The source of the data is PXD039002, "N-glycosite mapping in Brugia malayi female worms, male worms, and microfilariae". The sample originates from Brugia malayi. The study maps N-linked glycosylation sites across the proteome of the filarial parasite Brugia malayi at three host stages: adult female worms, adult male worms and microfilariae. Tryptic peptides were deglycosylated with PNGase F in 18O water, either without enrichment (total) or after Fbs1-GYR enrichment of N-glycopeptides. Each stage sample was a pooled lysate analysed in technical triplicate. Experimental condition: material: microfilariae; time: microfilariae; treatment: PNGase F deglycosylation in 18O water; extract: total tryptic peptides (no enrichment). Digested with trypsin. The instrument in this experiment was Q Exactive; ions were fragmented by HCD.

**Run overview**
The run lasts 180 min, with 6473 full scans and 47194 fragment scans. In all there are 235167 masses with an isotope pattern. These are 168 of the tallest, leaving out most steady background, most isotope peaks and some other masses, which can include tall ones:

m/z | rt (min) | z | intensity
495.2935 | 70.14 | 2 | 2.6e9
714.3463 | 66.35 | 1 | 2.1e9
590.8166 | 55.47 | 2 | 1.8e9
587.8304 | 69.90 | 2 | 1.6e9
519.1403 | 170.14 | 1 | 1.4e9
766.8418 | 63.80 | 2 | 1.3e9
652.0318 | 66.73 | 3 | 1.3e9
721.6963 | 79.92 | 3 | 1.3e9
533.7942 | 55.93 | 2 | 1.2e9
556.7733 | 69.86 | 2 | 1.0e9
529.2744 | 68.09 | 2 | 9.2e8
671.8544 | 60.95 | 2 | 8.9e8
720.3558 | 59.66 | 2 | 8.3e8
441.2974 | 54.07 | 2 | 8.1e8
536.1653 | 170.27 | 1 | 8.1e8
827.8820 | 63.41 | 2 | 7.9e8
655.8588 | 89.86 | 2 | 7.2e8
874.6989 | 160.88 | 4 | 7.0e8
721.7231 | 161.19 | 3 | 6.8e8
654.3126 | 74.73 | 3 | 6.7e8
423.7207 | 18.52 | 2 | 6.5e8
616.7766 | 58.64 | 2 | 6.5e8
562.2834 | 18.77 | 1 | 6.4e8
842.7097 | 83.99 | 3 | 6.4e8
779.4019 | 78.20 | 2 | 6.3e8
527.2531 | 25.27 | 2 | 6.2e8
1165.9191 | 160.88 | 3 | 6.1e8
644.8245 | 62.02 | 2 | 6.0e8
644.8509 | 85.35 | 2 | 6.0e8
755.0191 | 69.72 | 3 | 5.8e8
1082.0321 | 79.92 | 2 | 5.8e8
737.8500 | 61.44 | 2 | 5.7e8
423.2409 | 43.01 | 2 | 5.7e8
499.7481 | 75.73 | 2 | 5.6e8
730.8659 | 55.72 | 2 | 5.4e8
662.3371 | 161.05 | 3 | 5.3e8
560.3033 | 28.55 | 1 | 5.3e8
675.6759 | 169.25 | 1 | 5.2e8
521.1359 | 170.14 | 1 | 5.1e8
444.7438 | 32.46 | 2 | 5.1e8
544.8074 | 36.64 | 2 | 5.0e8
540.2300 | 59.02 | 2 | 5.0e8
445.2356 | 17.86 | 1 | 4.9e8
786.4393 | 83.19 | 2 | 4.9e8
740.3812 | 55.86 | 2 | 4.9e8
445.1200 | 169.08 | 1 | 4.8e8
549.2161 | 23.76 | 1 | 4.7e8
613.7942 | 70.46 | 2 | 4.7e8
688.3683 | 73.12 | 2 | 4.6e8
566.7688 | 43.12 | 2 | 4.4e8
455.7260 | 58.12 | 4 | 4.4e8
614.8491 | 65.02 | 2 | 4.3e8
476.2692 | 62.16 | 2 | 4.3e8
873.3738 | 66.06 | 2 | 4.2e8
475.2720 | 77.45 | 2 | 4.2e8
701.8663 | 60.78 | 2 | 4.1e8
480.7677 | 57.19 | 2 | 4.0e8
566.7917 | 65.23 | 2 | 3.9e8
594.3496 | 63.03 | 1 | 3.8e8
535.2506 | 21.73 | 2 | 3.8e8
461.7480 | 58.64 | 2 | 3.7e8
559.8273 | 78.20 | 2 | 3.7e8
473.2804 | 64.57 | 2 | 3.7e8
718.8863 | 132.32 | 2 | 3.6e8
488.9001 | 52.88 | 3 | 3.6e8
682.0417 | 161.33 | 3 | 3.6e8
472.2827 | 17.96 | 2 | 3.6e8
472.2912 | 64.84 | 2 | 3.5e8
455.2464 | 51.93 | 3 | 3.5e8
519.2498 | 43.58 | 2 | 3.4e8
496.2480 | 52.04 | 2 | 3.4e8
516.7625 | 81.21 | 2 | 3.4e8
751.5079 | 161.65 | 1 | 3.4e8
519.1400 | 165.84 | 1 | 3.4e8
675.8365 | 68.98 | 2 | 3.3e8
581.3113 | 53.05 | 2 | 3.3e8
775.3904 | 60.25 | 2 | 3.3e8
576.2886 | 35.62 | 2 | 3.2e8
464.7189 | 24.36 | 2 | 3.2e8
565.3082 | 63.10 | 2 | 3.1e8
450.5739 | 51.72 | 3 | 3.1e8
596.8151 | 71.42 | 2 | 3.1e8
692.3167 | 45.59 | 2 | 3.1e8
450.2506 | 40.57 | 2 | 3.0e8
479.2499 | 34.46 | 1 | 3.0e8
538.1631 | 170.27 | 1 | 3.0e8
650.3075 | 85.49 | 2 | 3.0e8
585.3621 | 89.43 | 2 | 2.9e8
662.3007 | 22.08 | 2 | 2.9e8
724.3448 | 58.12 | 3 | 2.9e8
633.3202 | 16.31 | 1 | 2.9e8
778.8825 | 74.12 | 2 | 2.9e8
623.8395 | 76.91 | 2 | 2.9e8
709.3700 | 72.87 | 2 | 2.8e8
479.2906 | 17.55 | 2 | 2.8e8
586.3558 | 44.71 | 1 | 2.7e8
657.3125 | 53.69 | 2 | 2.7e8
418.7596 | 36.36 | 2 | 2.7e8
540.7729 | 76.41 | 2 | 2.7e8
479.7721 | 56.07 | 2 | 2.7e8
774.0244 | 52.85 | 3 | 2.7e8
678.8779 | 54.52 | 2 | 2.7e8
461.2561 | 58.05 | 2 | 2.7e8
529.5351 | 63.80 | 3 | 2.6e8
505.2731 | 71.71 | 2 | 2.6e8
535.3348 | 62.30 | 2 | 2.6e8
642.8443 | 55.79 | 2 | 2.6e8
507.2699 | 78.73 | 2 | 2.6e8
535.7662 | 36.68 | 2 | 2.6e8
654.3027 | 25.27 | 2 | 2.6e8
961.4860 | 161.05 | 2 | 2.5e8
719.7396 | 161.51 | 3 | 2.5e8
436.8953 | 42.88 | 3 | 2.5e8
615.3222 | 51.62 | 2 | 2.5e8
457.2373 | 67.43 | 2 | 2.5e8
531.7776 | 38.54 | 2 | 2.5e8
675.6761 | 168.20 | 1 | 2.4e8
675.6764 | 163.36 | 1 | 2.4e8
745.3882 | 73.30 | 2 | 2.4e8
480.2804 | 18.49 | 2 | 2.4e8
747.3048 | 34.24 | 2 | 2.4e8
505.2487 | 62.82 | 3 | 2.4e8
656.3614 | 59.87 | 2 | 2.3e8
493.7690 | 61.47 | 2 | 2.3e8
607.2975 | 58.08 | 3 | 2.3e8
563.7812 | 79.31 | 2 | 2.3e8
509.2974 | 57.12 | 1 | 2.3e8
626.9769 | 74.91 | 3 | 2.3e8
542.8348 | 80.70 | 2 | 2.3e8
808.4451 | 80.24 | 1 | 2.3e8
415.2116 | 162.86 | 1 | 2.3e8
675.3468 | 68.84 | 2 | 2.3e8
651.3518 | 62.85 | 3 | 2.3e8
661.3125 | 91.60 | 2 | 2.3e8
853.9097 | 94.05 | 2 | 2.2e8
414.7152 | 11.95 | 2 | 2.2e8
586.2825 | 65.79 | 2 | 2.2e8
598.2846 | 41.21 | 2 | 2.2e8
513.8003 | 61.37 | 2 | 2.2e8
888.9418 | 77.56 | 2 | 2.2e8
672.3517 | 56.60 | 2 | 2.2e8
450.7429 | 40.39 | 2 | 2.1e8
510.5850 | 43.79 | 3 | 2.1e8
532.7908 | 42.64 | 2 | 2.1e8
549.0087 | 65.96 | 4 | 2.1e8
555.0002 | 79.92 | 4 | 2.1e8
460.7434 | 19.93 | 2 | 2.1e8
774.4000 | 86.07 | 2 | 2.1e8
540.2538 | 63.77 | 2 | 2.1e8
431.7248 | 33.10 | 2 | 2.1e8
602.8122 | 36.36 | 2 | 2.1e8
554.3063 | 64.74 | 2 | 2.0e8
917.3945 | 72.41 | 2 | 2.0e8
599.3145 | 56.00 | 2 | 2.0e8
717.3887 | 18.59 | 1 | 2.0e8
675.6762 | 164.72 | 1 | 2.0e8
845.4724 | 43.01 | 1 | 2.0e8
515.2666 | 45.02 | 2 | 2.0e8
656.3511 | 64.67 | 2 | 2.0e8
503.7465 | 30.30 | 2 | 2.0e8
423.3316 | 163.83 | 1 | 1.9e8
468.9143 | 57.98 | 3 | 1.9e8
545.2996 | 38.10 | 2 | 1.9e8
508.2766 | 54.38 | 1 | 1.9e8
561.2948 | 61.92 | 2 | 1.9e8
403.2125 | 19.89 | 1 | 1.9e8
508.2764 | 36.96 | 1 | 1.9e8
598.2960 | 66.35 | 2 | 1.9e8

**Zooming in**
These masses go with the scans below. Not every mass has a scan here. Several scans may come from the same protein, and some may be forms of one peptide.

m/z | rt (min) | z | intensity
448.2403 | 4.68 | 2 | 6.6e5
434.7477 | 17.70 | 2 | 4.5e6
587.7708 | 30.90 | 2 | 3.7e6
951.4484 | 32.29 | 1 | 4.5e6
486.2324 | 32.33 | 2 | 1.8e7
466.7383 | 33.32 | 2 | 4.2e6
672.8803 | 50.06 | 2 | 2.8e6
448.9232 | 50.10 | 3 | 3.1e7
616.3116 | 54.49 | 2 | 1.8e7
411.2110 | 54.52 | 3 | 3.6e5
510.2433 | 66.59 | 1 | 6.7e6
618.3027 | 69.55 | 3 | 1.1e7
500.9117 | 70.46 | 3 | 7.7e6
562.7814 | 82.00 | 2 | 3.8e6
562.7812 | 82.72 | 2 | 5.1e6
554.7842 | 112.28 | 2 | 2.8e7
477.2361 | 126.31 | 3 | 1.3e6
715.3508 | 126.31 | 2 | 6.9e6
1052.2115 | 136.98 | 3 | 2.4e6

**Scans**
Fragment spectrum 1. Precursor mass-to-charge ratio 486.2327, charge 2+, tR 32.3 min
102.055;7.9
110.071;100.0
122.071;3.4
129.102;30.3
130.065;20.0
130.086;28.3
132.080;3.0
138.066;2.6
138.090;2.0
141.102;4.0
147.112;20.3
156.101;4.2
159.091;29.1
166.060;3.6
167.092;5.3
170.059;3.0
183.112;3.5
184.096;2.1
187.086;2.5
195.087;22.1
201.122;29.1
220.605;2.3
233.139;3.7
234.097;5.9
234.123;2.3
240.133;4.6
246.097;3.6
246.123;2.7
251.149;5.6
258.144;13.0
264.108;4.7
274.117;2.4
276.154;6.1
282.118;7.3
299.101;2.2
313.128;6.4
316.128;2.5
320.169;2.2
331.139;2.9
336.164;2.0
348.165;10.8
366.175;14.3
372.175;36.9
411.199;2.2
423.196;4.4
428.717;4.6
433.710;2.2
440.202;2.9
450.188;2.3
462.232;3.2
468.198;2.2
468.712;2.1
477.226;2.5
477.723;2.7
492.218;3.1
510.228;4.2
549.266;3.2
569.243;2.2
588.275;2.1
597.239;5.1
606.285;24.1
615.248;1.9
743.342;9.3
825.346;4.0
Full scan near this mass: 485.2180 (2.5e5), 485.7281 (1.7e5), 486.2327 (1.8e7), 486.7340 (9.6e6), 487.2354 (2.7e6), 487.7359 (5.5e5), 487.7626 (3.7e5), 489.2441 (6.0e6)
Best hit: EKHDWEK - favoured
From: BMA-GON-1, isoform e (Bma-gon-1, A0A1P6BZ30), if the peptide is right
Fragment assignments: 102.055 = a1, 110.071 = Imm-H, 129.102 = y1-H2O, 130.086 = y1-NH3, 147.112 = y1, 159.091 = Imm-W, 240.133 = b2-H2O, 258.144 = b2, 276.154 = y2, 316.128 = int. WE, 462.232 = y3, 477.226 = parent-H2O(2+), 492.218 = b4-H2O, 510.228 = b4, 825.346 = b6

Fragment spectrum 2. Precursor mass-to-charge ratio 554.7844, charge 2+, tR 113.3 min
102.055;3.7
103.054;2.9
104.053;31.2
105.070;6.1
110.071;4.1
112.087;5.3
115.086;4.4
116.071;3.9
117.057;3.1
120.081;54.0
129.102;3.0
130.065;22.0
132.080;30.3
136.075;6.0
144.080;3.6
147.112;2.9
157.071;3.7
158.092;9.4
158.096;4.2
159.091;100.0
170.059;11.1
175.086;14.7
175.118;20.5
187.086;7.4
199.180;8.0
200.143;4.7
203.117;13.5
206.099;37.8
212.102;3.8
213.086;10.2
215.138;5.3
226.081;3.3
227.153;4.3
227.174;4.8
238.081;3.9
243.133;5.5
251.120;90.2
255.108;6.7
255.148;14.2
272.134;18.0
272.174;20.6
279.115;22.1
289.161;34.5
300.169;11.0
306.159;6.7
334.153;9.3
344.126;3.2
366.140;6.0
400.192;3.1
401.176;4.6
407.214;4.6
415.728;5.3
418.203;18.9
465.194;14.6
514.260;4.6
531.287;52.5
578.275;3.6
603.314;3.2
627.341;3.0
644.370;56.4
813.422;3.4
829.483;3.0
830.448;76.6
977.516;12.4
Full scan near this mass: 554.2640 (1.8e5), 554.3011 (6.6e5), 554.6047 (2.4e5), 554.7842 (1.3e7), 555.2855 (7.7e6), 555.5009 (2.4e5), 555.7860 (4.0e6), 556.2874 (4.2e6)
Best hit: MFWLLENR - secure
From: Bm6643 (Bm6643, A0A0H5S5Z2)
Fragment assignments: 102.055 = Imm-E, 104.053 = Imm-M, 112.087 = Imm-R-NH3, 120.081 = Imm-F, 158.092 = y1-NH3, 159.091 = Imm-W, 175.118 = y1, 199.180 = int. LL-CO, 215.138 = int. LE-CO, 227.174 = int. LL, 243.133 = int. LE, 251.120 = a2, 272.134 = y2-NH3, 272.174 = int. WL-CO, 279.115 = b2, 289.161 = y2, 300.169 = int. WL, 306.159 = int. FW-CO, 334.153 = int. FW, 400.192 = y3-H2O, 401.176 = y3-NH3, 407.214 = y6-NH3(2+), 415.728 = y6(2+), 418.203 = y3, 465.194 = b3, 514.260 = y4-NH3, 531.287 = y4, 578.275 = b4, 627.341 = y5-NH3, 644.370 = y5, 813.422 = y6-NH3, 830.448 = y6, 977.516 = y7

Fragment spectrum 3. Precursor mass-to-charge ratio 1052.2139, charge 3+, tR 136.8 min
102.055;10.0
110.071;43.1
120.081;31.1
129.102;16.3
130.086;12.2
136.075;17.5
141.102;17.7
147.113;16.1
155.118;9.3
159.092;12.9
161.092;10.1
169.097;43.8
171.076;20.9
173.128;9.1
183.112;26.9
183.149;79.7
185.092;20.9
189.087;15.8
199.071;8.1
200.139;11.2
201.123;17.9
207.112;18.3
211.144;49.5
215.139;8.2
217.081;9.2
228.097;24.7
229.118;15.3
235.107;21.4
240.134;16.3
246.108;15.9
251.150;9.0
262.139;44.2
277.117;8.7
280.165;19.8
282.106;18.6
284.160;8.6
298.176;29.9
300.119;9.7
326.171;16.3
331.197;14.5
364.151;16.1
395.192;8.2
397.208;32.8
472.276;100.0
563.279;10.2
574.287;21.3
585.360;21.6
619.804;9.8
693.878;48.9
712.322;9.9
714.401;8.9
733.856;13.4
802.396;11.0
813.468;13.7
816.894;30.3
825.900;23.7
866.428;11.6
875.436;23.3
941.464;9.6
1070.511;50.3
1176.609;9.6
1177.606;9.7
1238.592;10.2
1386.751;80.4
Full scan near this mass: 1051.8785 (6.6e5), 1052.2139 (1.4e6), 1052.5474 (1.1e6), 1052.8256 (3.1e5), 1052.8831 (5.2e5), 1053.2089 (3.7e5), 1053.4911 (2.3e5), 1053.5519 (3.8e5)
Best hit: TSGLSTSGHLEPALDTTVPLSFEVELPIDK at M+1 - probable
From: BMA-PAT-2 (bma-pat-2.1, A0A0I9R2P5)
Fragment assignments: 102.055 = Imm-E, 110.071 = Imm-H, 120.081 = Imm-F, 129.102 = y1-H2O, 130.086 = y1-NH3, 141.102 = int. PA-CO, 147.113 = y1, 161.092 = a2, 169.097 = int. PA, 171.076 = b2-H2O, 173.128 = int. LS-CO, 183.112 = int. LS-H2O, 183.149 = int. PL-CO, 189.087 = b2, 199.071 = int. DT-H2O, 201.123 = int. LS, 207.112 = int. SF-CO, 211.144 = int. PL, 217.081 = int. DT, 228.097 = b3-H2O, 229.118 = int. LD, 235.107 = int. SF, 246.108 = b3, 251.150 = int. HL, 262.139 = y2, 277.117 = int. FE, 280.165 = int. TVP-H2O, 298.176 = int. TVP, 326.171 = int. PID, 364.151 = int. SFE, 397.208 = int. PALD, 472.276 = y4, 574.287 = int. PLSFE, 585.360 = y5, 619.804 = b13(2+), 693.878 = y12(2+), 714.401 = y6, 733.856 = b15(2+), 813.468 = y7, 825.900 = b17-H2O(2+), 875.436 = b18-H2O(2+), 941.464 = b10, 1070.511 = b11, 1176.609 = y10, 1177.606 = y10 isotope, 1238.592 = b13, 1386.751 = y12

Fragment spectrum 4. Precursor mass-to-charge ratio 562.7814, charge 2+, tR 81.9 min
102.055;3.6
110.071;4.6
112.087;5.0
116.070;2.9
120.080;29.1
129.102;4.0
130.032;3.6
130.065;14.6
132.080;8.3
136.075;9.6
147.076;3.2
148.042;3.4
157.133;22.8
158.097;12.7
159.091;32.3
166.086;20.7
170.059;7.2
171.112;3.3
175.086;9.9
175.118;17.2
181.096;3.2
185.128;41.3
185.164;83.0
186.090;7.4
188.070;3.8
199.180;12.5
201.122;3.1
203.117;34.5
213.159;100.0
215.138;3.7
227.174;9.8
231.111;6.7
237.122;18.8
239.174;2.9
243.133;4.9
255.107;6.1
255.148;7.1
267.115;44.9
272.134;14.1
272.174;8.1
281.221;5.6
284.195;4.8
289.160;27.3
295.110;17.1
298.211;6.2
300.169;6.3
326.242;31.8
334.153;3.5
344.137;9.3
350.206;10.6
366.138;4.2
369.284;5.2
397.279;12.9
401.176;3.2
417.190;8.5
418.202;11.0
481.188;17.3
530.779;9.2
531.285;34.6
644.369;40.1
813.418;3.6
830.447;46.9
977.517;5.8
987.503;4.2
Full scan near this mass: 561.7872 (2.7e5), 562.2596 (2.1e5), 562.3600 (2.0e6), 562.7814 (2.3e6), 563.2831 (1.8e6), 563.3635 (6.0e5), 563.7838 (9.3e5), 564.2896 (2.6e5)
Relative to scan 2, the neutral mass is about 15.99 Da heavier. Recurring here: that scan's y1, y2, y3, y4, y5, y6 and y7. Shifted by that mass: scan 2's b2 to 295.110, b3 to 481.188.
Best hit: M[Oxidation]FWLLENR - secure
From: Bm6643 (Bm6643, A0A0H5S5Z2)
Fragment assignments: 102.055 = Imm-E, 112.087 = Imm-R-NH3, 120.080 = Imm-F, 159.091 = Imm-W, 175.118 = y1, 231.111 = b2-CH4SO, 267.115 = a2, 272.134 = y2-NH3, 289.160 = y2, 295.110 = b2, 401.176 = y3-NH3, 417.190 = b3-CH4SO, 418.202 = y3, 481.188 = b3, 530.779 = parent-CH4SO(2+), 531.285 = y4, 644.369 = y5, 813.418 = y6-NH3, 830.447 = y6, 977.517 = y7

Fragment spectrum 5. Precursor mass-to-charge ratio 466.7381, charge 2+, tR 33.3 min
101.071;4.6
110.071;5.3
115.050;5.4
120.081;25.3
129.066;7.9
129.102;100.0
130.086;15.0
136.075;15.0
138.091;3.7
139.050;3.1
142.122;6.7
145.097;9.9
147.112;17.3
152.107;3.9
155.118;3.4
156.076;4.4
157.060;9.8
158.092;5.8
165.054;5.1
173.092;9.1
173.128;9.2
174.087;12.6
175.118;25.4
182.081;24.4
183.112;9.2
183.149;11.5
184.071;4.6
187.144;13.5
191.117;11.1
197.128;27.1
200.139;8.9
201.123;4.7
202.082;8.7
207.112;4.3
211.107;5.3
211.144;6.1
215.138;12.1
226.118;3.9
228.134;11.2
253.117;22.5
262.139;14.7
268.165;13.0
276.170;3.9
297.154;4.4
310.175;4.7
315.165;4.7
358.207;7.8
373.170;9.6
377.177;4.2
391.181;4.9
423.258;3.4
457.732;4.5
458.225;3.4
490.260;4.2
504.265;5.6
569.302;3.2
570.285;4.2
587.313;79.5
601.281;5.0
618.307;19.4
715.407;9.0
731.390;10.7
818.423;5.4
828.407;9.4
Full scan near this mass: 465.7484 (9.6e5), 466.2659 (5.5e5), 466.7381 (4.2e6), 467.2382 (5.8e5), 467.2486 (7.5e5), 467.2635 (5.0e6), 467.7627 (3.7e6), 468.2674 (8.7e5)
Best hit: NSINLEDK - secure
From: BMA-PAT-2 (bma-pat-2.1, A0A0I9R2P5)
Fragment assignments: 129.102 = y1-H2O, 130.086 = y1-NH3, 147.112 = y1, 174.087 = a2, 184.071 = b2-H2O, 202.082 = b2, 262.139 = y2, 297.154 = b3-H2O, 315.165 = b3, 373.170 = y3-H2O, 391.181 = y3, 457.732 = parent-H2O(2+), 458.225 = parent-NH3(2+), 504.265 = y4, 601.281 = y5-NH3, 618.307 = y5, 731.390 = y6, 818.423 = y7

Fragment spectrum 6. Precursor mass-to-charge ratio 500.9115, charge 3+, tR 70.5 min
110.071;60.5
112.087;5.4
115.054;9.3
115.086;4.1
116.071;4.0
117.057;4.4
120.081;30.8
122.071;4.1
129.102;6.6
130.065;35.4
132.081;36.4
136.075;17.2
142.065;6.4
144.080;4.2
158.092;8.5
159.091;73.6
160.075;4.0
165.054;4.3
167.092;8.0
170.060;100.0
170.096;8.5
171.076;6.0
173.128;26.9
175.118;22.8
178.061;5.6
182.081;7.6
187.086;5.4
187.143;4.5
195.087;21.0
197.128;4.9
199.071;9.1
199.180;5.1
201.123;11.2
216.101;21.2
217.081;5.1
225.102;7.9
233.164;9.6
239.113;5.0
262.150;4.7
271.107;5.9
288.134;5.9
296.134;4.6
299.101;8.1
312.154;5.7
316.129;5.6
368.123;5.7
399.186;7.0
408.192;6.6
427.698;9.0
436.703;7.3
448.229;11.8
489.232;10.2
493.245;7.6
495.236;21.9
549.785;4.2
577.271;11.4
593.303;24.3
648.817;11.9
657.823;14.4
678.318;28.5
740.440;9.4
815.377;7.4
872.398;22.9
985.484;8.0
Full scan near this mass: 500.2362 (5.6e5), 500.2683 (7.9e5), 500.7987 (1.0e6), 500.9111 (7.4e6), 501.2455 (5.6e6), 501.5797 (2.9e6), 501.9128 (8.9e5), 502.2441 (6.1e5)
Best hit: WESLLGHTEWSR - secure
From: BMA-PAT-2 (bma-pat-2.1, A0A0I9R2P5)
Fragment assignments: 110.071 = Imm-H, 112.087 = Imm-R-NH3, 158.092 = y1-NH3, 159.091 = Imm-W, 167.092 = int. GH-CO, 173.128 = int. SL-CO, 175.118 = y1, 195.087 = int. GH, 199.071 = int. ES-H2O, 201.123 = int. SL, 217.081 = int. ES, 239.113 = int. HT, 262.150 = y2, 288.134 = a2, 296.134 = int. GHT, 316.129 = b2, 399.186 = y6-H2O(2+), 408.192 = y6(2+), 427.698 = y7-H2O(2+), 436.703 = y7(2+), 448.229 = y3, 493.245 = y8(2+), 495.236 = parent-NH3(3+), 549.785 = y9(2+), 577.271 = y4, 593.303 = y10(2+), 648.817 = y11-H2O(2+), 657.823 = y11(2+), 678.318 = y5, 815.377 = y6, 872.398 = y7, 985.484 = y8

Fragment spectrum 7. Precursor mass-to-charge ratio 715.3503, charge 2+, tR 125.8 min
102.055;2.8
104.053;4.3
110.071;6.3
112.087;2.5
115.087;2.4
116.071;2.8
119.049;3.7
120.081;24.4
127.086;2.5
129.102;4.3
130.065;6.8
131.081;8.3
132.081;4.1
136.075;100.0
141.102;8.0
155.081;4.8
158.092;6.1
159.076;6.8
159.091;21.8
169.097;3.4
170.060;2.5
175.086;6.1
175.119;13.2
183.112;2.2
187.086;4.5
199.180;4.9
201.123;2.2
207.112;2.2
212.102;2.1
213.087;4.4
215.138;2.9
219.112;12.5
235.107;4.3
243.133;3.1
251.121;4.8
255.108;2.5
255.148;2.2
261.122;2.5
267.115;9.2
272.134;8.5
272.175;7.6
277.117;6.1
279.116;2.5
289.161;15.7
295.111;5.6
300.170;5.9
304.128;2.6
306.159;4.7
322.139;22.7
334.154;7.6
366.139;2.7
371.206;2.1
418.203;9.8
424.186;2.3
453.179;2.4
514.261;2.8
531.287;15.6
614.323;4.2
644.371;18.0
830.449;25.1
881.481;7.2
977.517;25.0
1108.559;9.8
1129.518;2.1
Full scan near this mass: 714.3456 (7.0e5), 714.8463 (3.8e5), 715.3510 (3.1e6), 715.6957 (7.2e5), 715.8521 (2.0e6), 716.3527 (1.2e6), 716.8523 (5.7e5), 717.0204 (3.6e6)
Relative to scan 2, the neutral mass is about 321.13 Da heavier. Recurring here: scan 2's y1, y2, y3, y4, y5, y6 and y7.
Best hit: SAYMFWLLENR - secure
From: Bm6643 (Bm6643, A0A0H5S5Z2)
Fragment assignments: 102.055 = Imm-E, 104.053 = Imm-M, 112.087 = Imm-R-NH3, 120.081 = Imm-F, 131.081 = a2, 136.075 = Imm-Y, 158.092 = y1-NH3, 159.076 = b2, 159.091 = Imm-W, 175.119 = y1, 207.112 = int. AY-CO, 215.138 = int. LE-CO, 235.107 = int. AY, 243.133 = int. LE, 251.121 = int. MF-CO, 267.115 = int. YM-CO, 272.134 = y2-NH3, 272.175 = int. WL-CO, 279.116 = int. MF, 289.161 = y2, 295.111 = int. YM, 300.170 = int. WL, 304.128 = b3-H2O, 306.159 = int. FW-CO, 322.139 = b3, 334.154 = int. FW, 418.203 = y3, 453.179 = b4, 514.261 = y4-NH3, 531.287 = y4, 644.371 = y5, 830.449 = y6, 977.517 = y7, 1108.559 = y8

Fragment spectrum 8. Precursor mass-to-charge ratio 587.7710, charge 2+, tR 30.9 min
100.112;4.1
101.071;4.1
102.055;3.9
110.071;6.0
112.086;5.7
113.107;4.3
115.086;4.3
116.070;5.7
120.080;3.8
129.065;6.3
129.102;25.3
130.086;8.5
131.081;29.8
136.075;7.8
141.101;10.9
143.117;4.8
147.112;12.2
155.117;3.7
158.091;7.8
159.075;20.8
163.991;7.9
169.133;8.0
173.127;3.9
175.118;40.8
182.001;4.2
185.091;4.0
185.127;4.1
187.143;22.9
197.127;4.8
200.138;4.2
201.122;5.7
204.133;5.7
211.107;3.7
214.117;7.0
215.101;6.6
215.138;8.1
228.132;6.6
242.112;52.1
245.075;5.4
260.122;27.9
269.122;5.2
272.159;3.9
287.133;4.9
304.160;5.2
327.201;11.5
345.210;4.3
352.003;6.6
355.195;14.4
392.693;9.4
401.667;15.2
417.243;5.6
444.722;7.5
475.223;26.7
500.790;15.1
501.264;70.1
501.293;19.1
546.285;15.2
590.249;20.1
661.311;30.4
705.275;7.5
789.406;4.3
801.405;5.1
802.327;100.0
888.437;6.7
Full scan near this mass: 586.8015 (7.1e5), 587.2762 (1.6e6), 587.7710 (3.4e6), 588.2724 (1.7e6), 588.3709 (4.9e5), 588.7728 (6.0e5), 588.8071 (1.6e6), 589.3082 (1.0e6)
Best hit: SATIPDDGNER - secure
From: BMA-PAT-2 (bma-pat-2.1, A0A0I9R2P5)
Fragment assignments: 102.055 = Imm-E, 112.086 = Imm-R-NH3, 131.081 = a2, 158.091 = y1-NH3, 159.075 = b2, 175.118 = y1, 187.143 = int. TI-CO, 197.127 = int. TI-H2O, 215.138 = int. TI, 242.112 = b3-H2O, 260.122 = b3, 287.133 = y2-NH3, 304.160 = y2, 355.195 = b4-H2O, 401.667 = y7(2+), 475.223 = y4, 590.249 = y5, 705.275 = y6, 802.327 = y7

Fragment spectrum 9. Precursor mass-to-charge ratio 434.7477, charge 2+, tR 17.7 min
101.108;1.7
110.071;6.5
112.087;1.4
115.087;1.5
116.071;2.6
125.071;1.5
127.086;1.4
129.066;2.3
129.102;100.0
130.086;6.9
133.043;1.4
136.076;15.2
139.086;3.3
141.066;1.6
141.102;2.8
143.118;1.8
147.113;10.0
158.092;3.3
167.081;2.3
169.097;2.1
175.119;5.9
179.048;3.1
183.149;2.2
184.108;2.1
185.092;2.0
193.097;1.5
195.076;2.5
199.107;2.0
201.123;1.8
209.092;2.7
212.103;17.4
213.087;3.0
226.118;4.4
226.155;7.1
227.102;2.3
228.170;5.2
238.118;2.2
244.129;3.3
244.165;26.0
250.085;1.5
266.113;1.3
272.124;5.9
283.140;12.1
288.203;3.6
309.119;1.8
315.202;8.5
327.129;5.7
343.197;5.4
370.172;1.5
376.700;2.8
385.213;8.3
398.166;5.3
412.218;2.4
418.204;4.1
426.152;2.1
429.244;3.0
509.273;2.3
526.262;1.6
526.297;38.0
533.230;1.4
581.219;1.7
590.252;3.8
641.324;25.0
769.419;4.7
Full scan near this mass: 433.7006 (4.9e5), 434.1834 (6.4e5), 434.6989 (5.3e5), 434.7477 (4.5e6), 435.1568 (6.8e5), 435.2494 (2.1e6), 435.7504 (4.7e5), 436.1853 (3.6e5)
Best hit: VKDPNAPK - secure
From: Bm6643 (Bm6643, A0A0H5S5Z2)
Fragment assignments: 101.108 = Imm-K, 129.102 = y1-H2O, 130.086 = y1-NH3, 147.113 = y1, 226.155 = y2-H2O, 228.170 = b2, 244.165 = y2, 283.140 = int. PNA, 315.202 = y3, 327.129 = int. DPN, 343.197 = b3, 376.700 = y7-NH3(2+), 385.213 = y7(2+), 398.166 = int. DPNA, 412.218 = y4-NH3, 429.244 = y4, 509.273 = y5-NH3, 526.297 = y5, 641.324 = y6, 769.419 = y7

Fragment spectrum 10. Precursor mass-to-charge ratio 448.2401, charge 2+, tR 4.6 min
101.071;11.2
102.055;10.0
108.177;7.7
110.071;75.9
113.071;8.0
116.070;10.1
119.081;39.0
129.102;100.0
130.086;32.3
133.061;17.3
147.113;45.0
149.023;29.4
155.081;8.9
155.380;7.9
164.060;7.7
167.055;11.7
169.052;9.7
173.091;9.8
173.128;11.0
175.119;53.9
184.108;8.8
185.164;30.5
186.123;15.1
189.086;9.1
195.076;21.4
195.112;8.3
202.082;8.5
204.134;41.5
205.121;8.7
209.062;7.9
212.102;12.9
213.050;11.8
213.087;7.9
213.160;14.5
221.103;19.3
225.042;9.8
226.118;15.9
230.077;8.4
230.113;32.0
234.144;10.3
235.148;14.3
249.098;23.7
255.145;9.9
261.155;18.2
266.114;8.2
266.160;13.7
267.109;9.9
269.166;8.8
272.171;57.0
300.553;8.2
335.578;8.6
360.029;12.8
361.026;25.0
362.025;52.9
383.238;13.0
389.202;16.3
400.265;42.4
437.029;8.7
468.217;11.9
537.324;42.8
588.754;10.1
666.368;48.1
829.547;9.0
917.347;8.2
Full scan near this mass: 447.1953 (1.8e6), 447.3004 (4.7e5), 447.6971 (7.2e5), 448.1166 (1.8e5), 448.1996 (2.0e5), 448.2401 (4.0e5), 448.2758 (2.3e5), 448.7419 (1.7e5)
Best hit: TQEHKPR - secure
From: BMA-PAT-2 (bma-pat-2.1, A0A0I9R2P5)
Fragment assignments: 101.071 = Imm-Q, 102.055 = Imm-E, 110.071 = Imm-H, 175.119 = y1, 212.102 = b2-H2O, 213.087 = b2-NH3, 230.113 = b2, 255.145 = y2-NH3, 269.166 = y4(2+), 272.171 = y2, 383.238 = y3-NH3, 389.202 = y6-NH3(2+), 400.265 = y3, 537.324 = y4, 666.368 = y5

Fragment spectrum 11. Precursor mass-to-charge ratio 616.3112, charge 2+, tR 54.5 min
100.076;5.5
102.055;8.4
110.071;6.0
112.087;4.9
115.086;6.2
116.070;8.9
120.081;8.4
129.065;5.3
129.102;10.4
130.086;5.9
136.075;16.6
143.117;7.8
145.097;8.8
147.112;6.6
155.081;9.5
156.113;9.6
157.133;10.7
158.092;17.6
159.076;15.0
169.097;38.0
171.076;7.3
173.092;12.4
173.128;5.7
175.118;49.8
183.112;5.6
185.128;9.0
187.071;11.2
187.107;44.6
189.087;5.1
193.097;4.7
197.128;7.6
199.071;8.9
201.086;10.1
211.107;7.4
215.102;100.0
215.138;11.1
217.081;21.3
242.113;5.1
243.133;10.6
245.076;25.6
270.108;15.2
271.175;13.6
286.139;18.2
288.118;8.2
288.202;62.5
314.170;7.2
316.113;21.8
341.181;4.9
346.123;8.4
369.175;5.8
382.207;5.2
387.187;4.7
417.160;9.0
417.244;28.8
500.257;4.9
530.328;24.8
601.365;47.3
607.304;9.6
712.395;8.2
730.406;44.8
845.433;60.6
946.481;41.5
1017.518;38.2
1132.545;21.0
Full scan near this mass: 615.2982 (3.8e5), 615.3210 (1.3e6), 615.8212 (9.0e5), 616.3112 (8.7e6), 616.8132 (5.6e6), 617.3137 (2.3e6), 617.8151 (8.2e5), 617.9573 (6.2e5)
Best hit: VDATDEAIEIR - secure
From: BMA-PAT-2 (bma-pat-2.1, A0A0I9R2P5)
Fragment assignments: 102.055 = Imm-E, 112.087 = Imm-R-NH3, 145.097 = int. AT-CO, 155.081 = int. AT-H2O, 157.133 = int. AI-CO, 158.092 = y1-NH3, 159.076 = int. DA-CO, 173.092 = int. AT, 175.118 = y1, 185.128 = int. AI, 187.071 = int. DA, 187.107 = a2, 189.087 = int. TD-CO, 199.071 = int. TD-H2O, 201.086 = int. EA, 215.102 = b2, 215.138 = int. IE-CO, 217.081 = int. TD, 243.133 = int. IE, 245.076 = int. DE, 270.108 = int. DAT-H2O, 271.175 = y2-NH3, 286.139 = b3, 288.118 = int. DAT, 288.202 = y2, 314.170 = int. EAI, 316.113 = int. DEA, 346.123 = int. TDE, 369.175 = b4-H2O, 387.187 = b4, 417.160 = int. ATDE, 417.244 = y3, 500.257 = y9-H2O(2+), 530.328 = y4, 601.365 = y5, 607.304 = parent-H2O(2+), 712.395 = y6-H2O, 730.406 = y6, 845.433 = y7, 946.481 = y8, 1017.518 = y9, 1132.545 = y10

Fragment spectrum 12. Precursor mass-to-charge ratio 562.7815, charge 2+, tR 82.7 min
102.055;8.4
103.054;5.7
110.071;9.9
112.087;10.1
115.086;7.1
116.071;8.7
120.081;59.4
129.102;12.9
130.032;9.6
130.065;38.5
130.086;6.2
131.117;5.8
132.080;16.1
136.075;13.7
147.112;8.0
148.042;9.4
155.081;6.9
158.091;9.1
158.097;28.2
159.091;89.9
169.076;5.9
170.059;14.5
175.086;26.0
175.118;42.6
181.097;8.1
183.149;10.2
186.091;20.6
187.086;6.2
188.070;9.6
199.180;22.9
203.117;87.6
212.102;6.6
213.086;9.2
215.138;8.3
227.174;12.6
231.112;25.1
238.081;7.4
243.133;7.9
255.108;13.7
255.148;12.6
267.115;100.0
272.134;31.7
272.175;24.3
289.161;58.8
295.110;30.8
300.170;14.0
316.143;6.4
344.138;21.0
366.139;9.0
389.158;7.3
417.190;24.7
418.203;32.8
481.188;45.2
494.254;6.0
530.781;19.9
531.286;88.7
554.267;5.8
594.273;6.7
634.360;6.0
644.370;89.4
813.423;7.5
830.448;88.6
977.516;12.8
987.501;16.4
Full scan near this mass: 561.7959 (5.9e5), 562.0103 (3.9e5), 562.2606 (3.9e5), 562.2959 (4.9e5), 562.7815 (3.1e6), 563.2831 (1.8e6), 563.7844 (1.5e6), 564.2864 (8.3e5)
Same precursor as scan 4. The peaks in common include that scan's b3, y1, y2, y3, y4, y5, y6 and y7.
Best hit: M[Oxidation]FWLLENR - secure
From: Bm6643 (Bm6643, A0A0H5S5Z2)
Fragment assignments: 102.055 = Imm-E, 112.087 = Imm-R-NH3, 120.081 = Imm-F, 158.091 = y1-NH3, 159.091 = Imm-W, 175.118 = y1, 199.180 = int. LL-CO, 215.138 = int. LE-CO, 227.174 = int. LL, 231.112 = b2-CH4SO, 243.133 = int. LE, 267.115 = a2, 272.134 = y2-NH3, 272.175 = int. WL-CO, 289.161 = y2, 295.110 = b2, 300.170 = int. WL, 417.190 = b3-CH4SO, 418.203 = y3, 481.188 = b3, 530.781 = parent-CH4SO(2+), 531.286 = y4, 554.267 = parent-NH3(2+), 594.273 = b4, 644.370 = y5, 813.423 = y6-NH3, 830.448 = y6, 977.516 = y7

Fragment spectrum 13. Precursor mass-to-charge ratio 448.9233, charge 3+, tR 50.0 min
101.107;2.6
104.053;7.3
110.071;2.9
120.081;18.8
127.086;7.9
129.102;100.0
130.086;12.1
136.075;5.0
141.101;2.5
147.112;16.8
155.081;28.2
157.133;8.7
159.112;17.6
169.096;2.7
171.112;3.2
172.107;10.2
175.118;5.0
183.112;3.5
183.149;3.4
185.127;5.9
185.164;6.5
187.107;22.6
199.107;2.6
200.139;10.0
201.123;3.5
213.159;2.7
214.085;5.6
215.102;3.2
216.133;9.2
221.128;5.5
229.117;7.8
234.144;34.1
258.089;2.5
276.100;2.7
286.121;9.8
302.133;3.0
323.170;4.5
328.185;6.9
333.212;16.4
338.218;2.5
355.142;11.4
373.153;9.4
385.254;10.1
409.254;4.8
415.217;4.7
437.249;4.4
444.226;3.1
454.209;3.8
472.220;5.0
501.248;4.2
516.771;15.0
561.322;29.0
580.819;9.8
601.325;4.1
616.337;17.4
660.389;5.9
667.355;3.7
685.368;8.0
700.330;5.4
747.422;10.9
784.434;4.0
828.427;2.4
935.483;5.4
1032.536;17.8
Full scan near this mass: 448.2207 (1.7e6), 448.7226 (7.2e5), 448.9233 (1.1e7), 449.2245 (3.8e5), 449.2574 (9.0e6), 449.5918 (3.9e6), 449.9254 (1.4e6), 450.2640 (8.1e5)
Best hit: IAKPGMSVIDVSK - secure
From: Bm6643 (Bm6643, A0A0H5S5Z2)
Fragment assignments: 101.107 = Imm-K, 104.053 = Imm-M, 129.102 = y1-H2O, 130.086 = y1-NH3, 147.112 = y1, 157.133 = a2, 185.127 = b2, 216.133 = y2-H2O, 234.144 = y2, 258.089 = int. GMS-H2O, 276.100 = int. GMS, 286.121 = int. PGM, 302.133 = int. DVS, 328.185 = int. VID, 333.212 = y3, 373.153 = int. PGMS, 415.217 = int. SVID, 472.220 = int. PGMSV, 516.771 = y10(2+), 561.322 = y5, 580.819 = y11(2+), 616.337 = y12(2+), 660.389 = y6, 667.355 = b7-H2O, 685.368 = b7, 747.422 = y7, 784.434 = b8, 935.483 = y9, 1032.536 = y10

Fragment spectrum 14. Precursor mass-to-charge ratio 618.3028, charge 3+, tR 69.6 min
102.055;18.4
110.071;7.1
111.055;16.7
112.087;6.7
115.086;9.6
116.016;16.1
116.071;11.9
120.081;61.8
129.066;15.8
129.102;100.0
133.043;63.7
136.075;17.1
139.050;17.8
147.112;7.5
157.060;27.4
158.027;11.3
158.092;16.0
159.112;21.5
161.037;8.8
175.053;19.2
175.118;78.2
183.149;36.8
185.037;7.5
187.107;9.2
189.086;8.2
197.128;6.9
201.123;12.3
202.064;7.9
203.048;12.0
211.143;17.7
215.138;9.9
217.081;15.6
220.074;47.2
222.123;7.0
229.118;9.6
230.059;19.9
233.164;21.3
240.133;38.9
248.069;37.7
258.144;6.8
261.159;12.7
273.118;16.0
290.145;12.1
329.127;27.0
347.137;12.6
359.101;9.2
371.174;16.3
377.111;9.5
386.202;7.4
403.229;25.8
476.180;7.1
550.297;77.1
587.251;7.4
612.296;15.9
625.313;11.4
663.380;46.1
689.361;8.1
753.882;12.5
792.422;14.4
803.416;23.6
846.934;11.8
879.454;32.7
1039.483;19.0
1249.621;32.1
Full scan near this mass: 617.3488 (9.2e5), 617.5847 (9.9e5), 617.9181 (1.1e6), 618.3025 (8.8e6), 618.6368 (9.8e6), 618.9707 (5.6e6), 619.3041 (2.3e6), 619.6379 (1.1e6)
Best hit: C[Carbamidomethyl]SVEKPLC[Carbamidomethyl]SEIFLDR - secure
From: Integrin alpha pat-2, putative (Bma-pat-2.1, A0A4E9F991)
Fragment assignments: 102.055 = Imm-E, 112.087 = Imm-R-NH3, 120.081 = Imm-F, 133.043 = a1, 158.092 = y1-NH3, 159.112 = int. SV-CO, 175.118 = y1, 183.149 = int. PL-CO, 187.107 = int. SV, 189.086 = int. SE-CO, 201.123 = int. VE-CO, 211.143 = int. PL, 217.081 = int. SE, 220.074 = a2, 229.118 = int. VE, 230.059 = b2-H2O, 233.164 = int. IF-CO, 240.133 = int. EK-H2O, 248.069 = b2, 258.144 = int. EK, 261.159 = int. IF, 273.118 = y2-NH3, 290.145 = y2, 329.127 = b3-H2O, 347.137 = b3, 359.101 = int. C[Carbamidomethyl]SE-H2O, 371.174 = int. PLC[Carbamidomethyl], 377.111 = int. C[Carbamidomethyl]SE, 386.202 = y3-NH3, 403.229 = y3, 476.180 = b4, 550.297 = y4, 587.251 = b5-NH3, 612.296 = parent-H2O(3+), 625.313 = y10(2+), 663.380 = y5, 689.361 = y11(2+), 753.882 = y12(2+), 792.422 = y6, 803.416 = y13(2+), 846.934 = y14(2+), 879.454 = y7, 1039.483 = y8, 1249.621 = y10

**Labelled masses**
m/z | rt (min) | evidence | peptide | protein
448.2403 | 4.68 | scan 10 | TQEHKPR | bma-pat-2.1
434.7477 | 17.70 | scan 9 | VKDPNAPK | Bm6643 (A0A0H5S5Z2)
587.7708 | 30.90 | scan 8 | SATIPDDGNER | bma-pat-2.1
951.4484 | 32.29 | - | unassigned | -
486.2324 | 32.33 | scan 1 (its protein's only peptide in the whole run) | EKHDWEK (uncertain) | Bma-gon-1, if the peptide is right (rests on one peptide)
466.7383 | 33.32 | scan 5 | NSINLEDK | bma-pat-2.1
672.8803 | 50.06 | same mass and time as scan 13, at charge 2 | IAKPGMSVIDVSK | Bm6643 (A0A0H5S5Z2)
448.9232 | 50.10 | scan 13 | IAKPGMSVIDVSK | Bm6643 (A0A0H5S5Z2)
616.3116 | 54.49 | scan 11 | VDATDEAIEIR | bma-pat-2.1
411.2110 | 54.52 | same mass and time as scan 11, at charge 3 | VDATDEAIEIR | bma-pat-2.1
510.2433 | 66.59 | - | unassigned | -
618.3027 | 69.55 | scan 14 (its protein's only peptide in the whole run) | C[Carbamidomethyl]SVEKPLC[Carbamidomethyl]SEIFLDR | Bma-pat-2.1 (rests on one peptide)
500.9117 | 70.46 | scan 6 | WESLLGHTEWSR | bma-pat-2.1
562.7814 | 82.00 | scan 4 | M[Oxidation]FWLLENR | Bm6643 (A0A0H5S5Z2)
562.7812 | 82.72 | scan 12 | M[Oxidation]FWLLENR | Bm6643 (A0A0H5S5Z2)
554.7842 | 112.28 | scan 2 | MFWLLENR | Bm6643 (A0A0H5S5Z2)
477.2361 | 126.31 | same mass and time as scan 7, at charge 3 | SAYMFWLLENR | Bm6643 (A0A0H5S5Z2)
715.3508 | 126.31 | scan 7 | SAYMFWLLENR | Bm6643 (A0A0H5S5Z2)
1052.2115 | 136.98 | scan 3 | TSGLSTSGHLEPALDTTVPLSFEVELPIDK at M+1 | bma-pat-2.1

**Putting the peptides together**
- Scans 2, 4, 7, 9, 12 and 13: 4 peptides of Bm6643 (Bm6643, A0A0H5S5Z2). These scans cover residues 68-75, 79-89 and 92-104 of its 176 residues.
- Scans 3, 5, 6, 8, 10 and 11: 6 peptides of BMA-PAT-2 (bma-pat-2.1, A0A0I9R2P5). These scans cover residues 93-103, 234-240, 260-271, 383-390, 509-538 and 651-661 of its 1003 residues.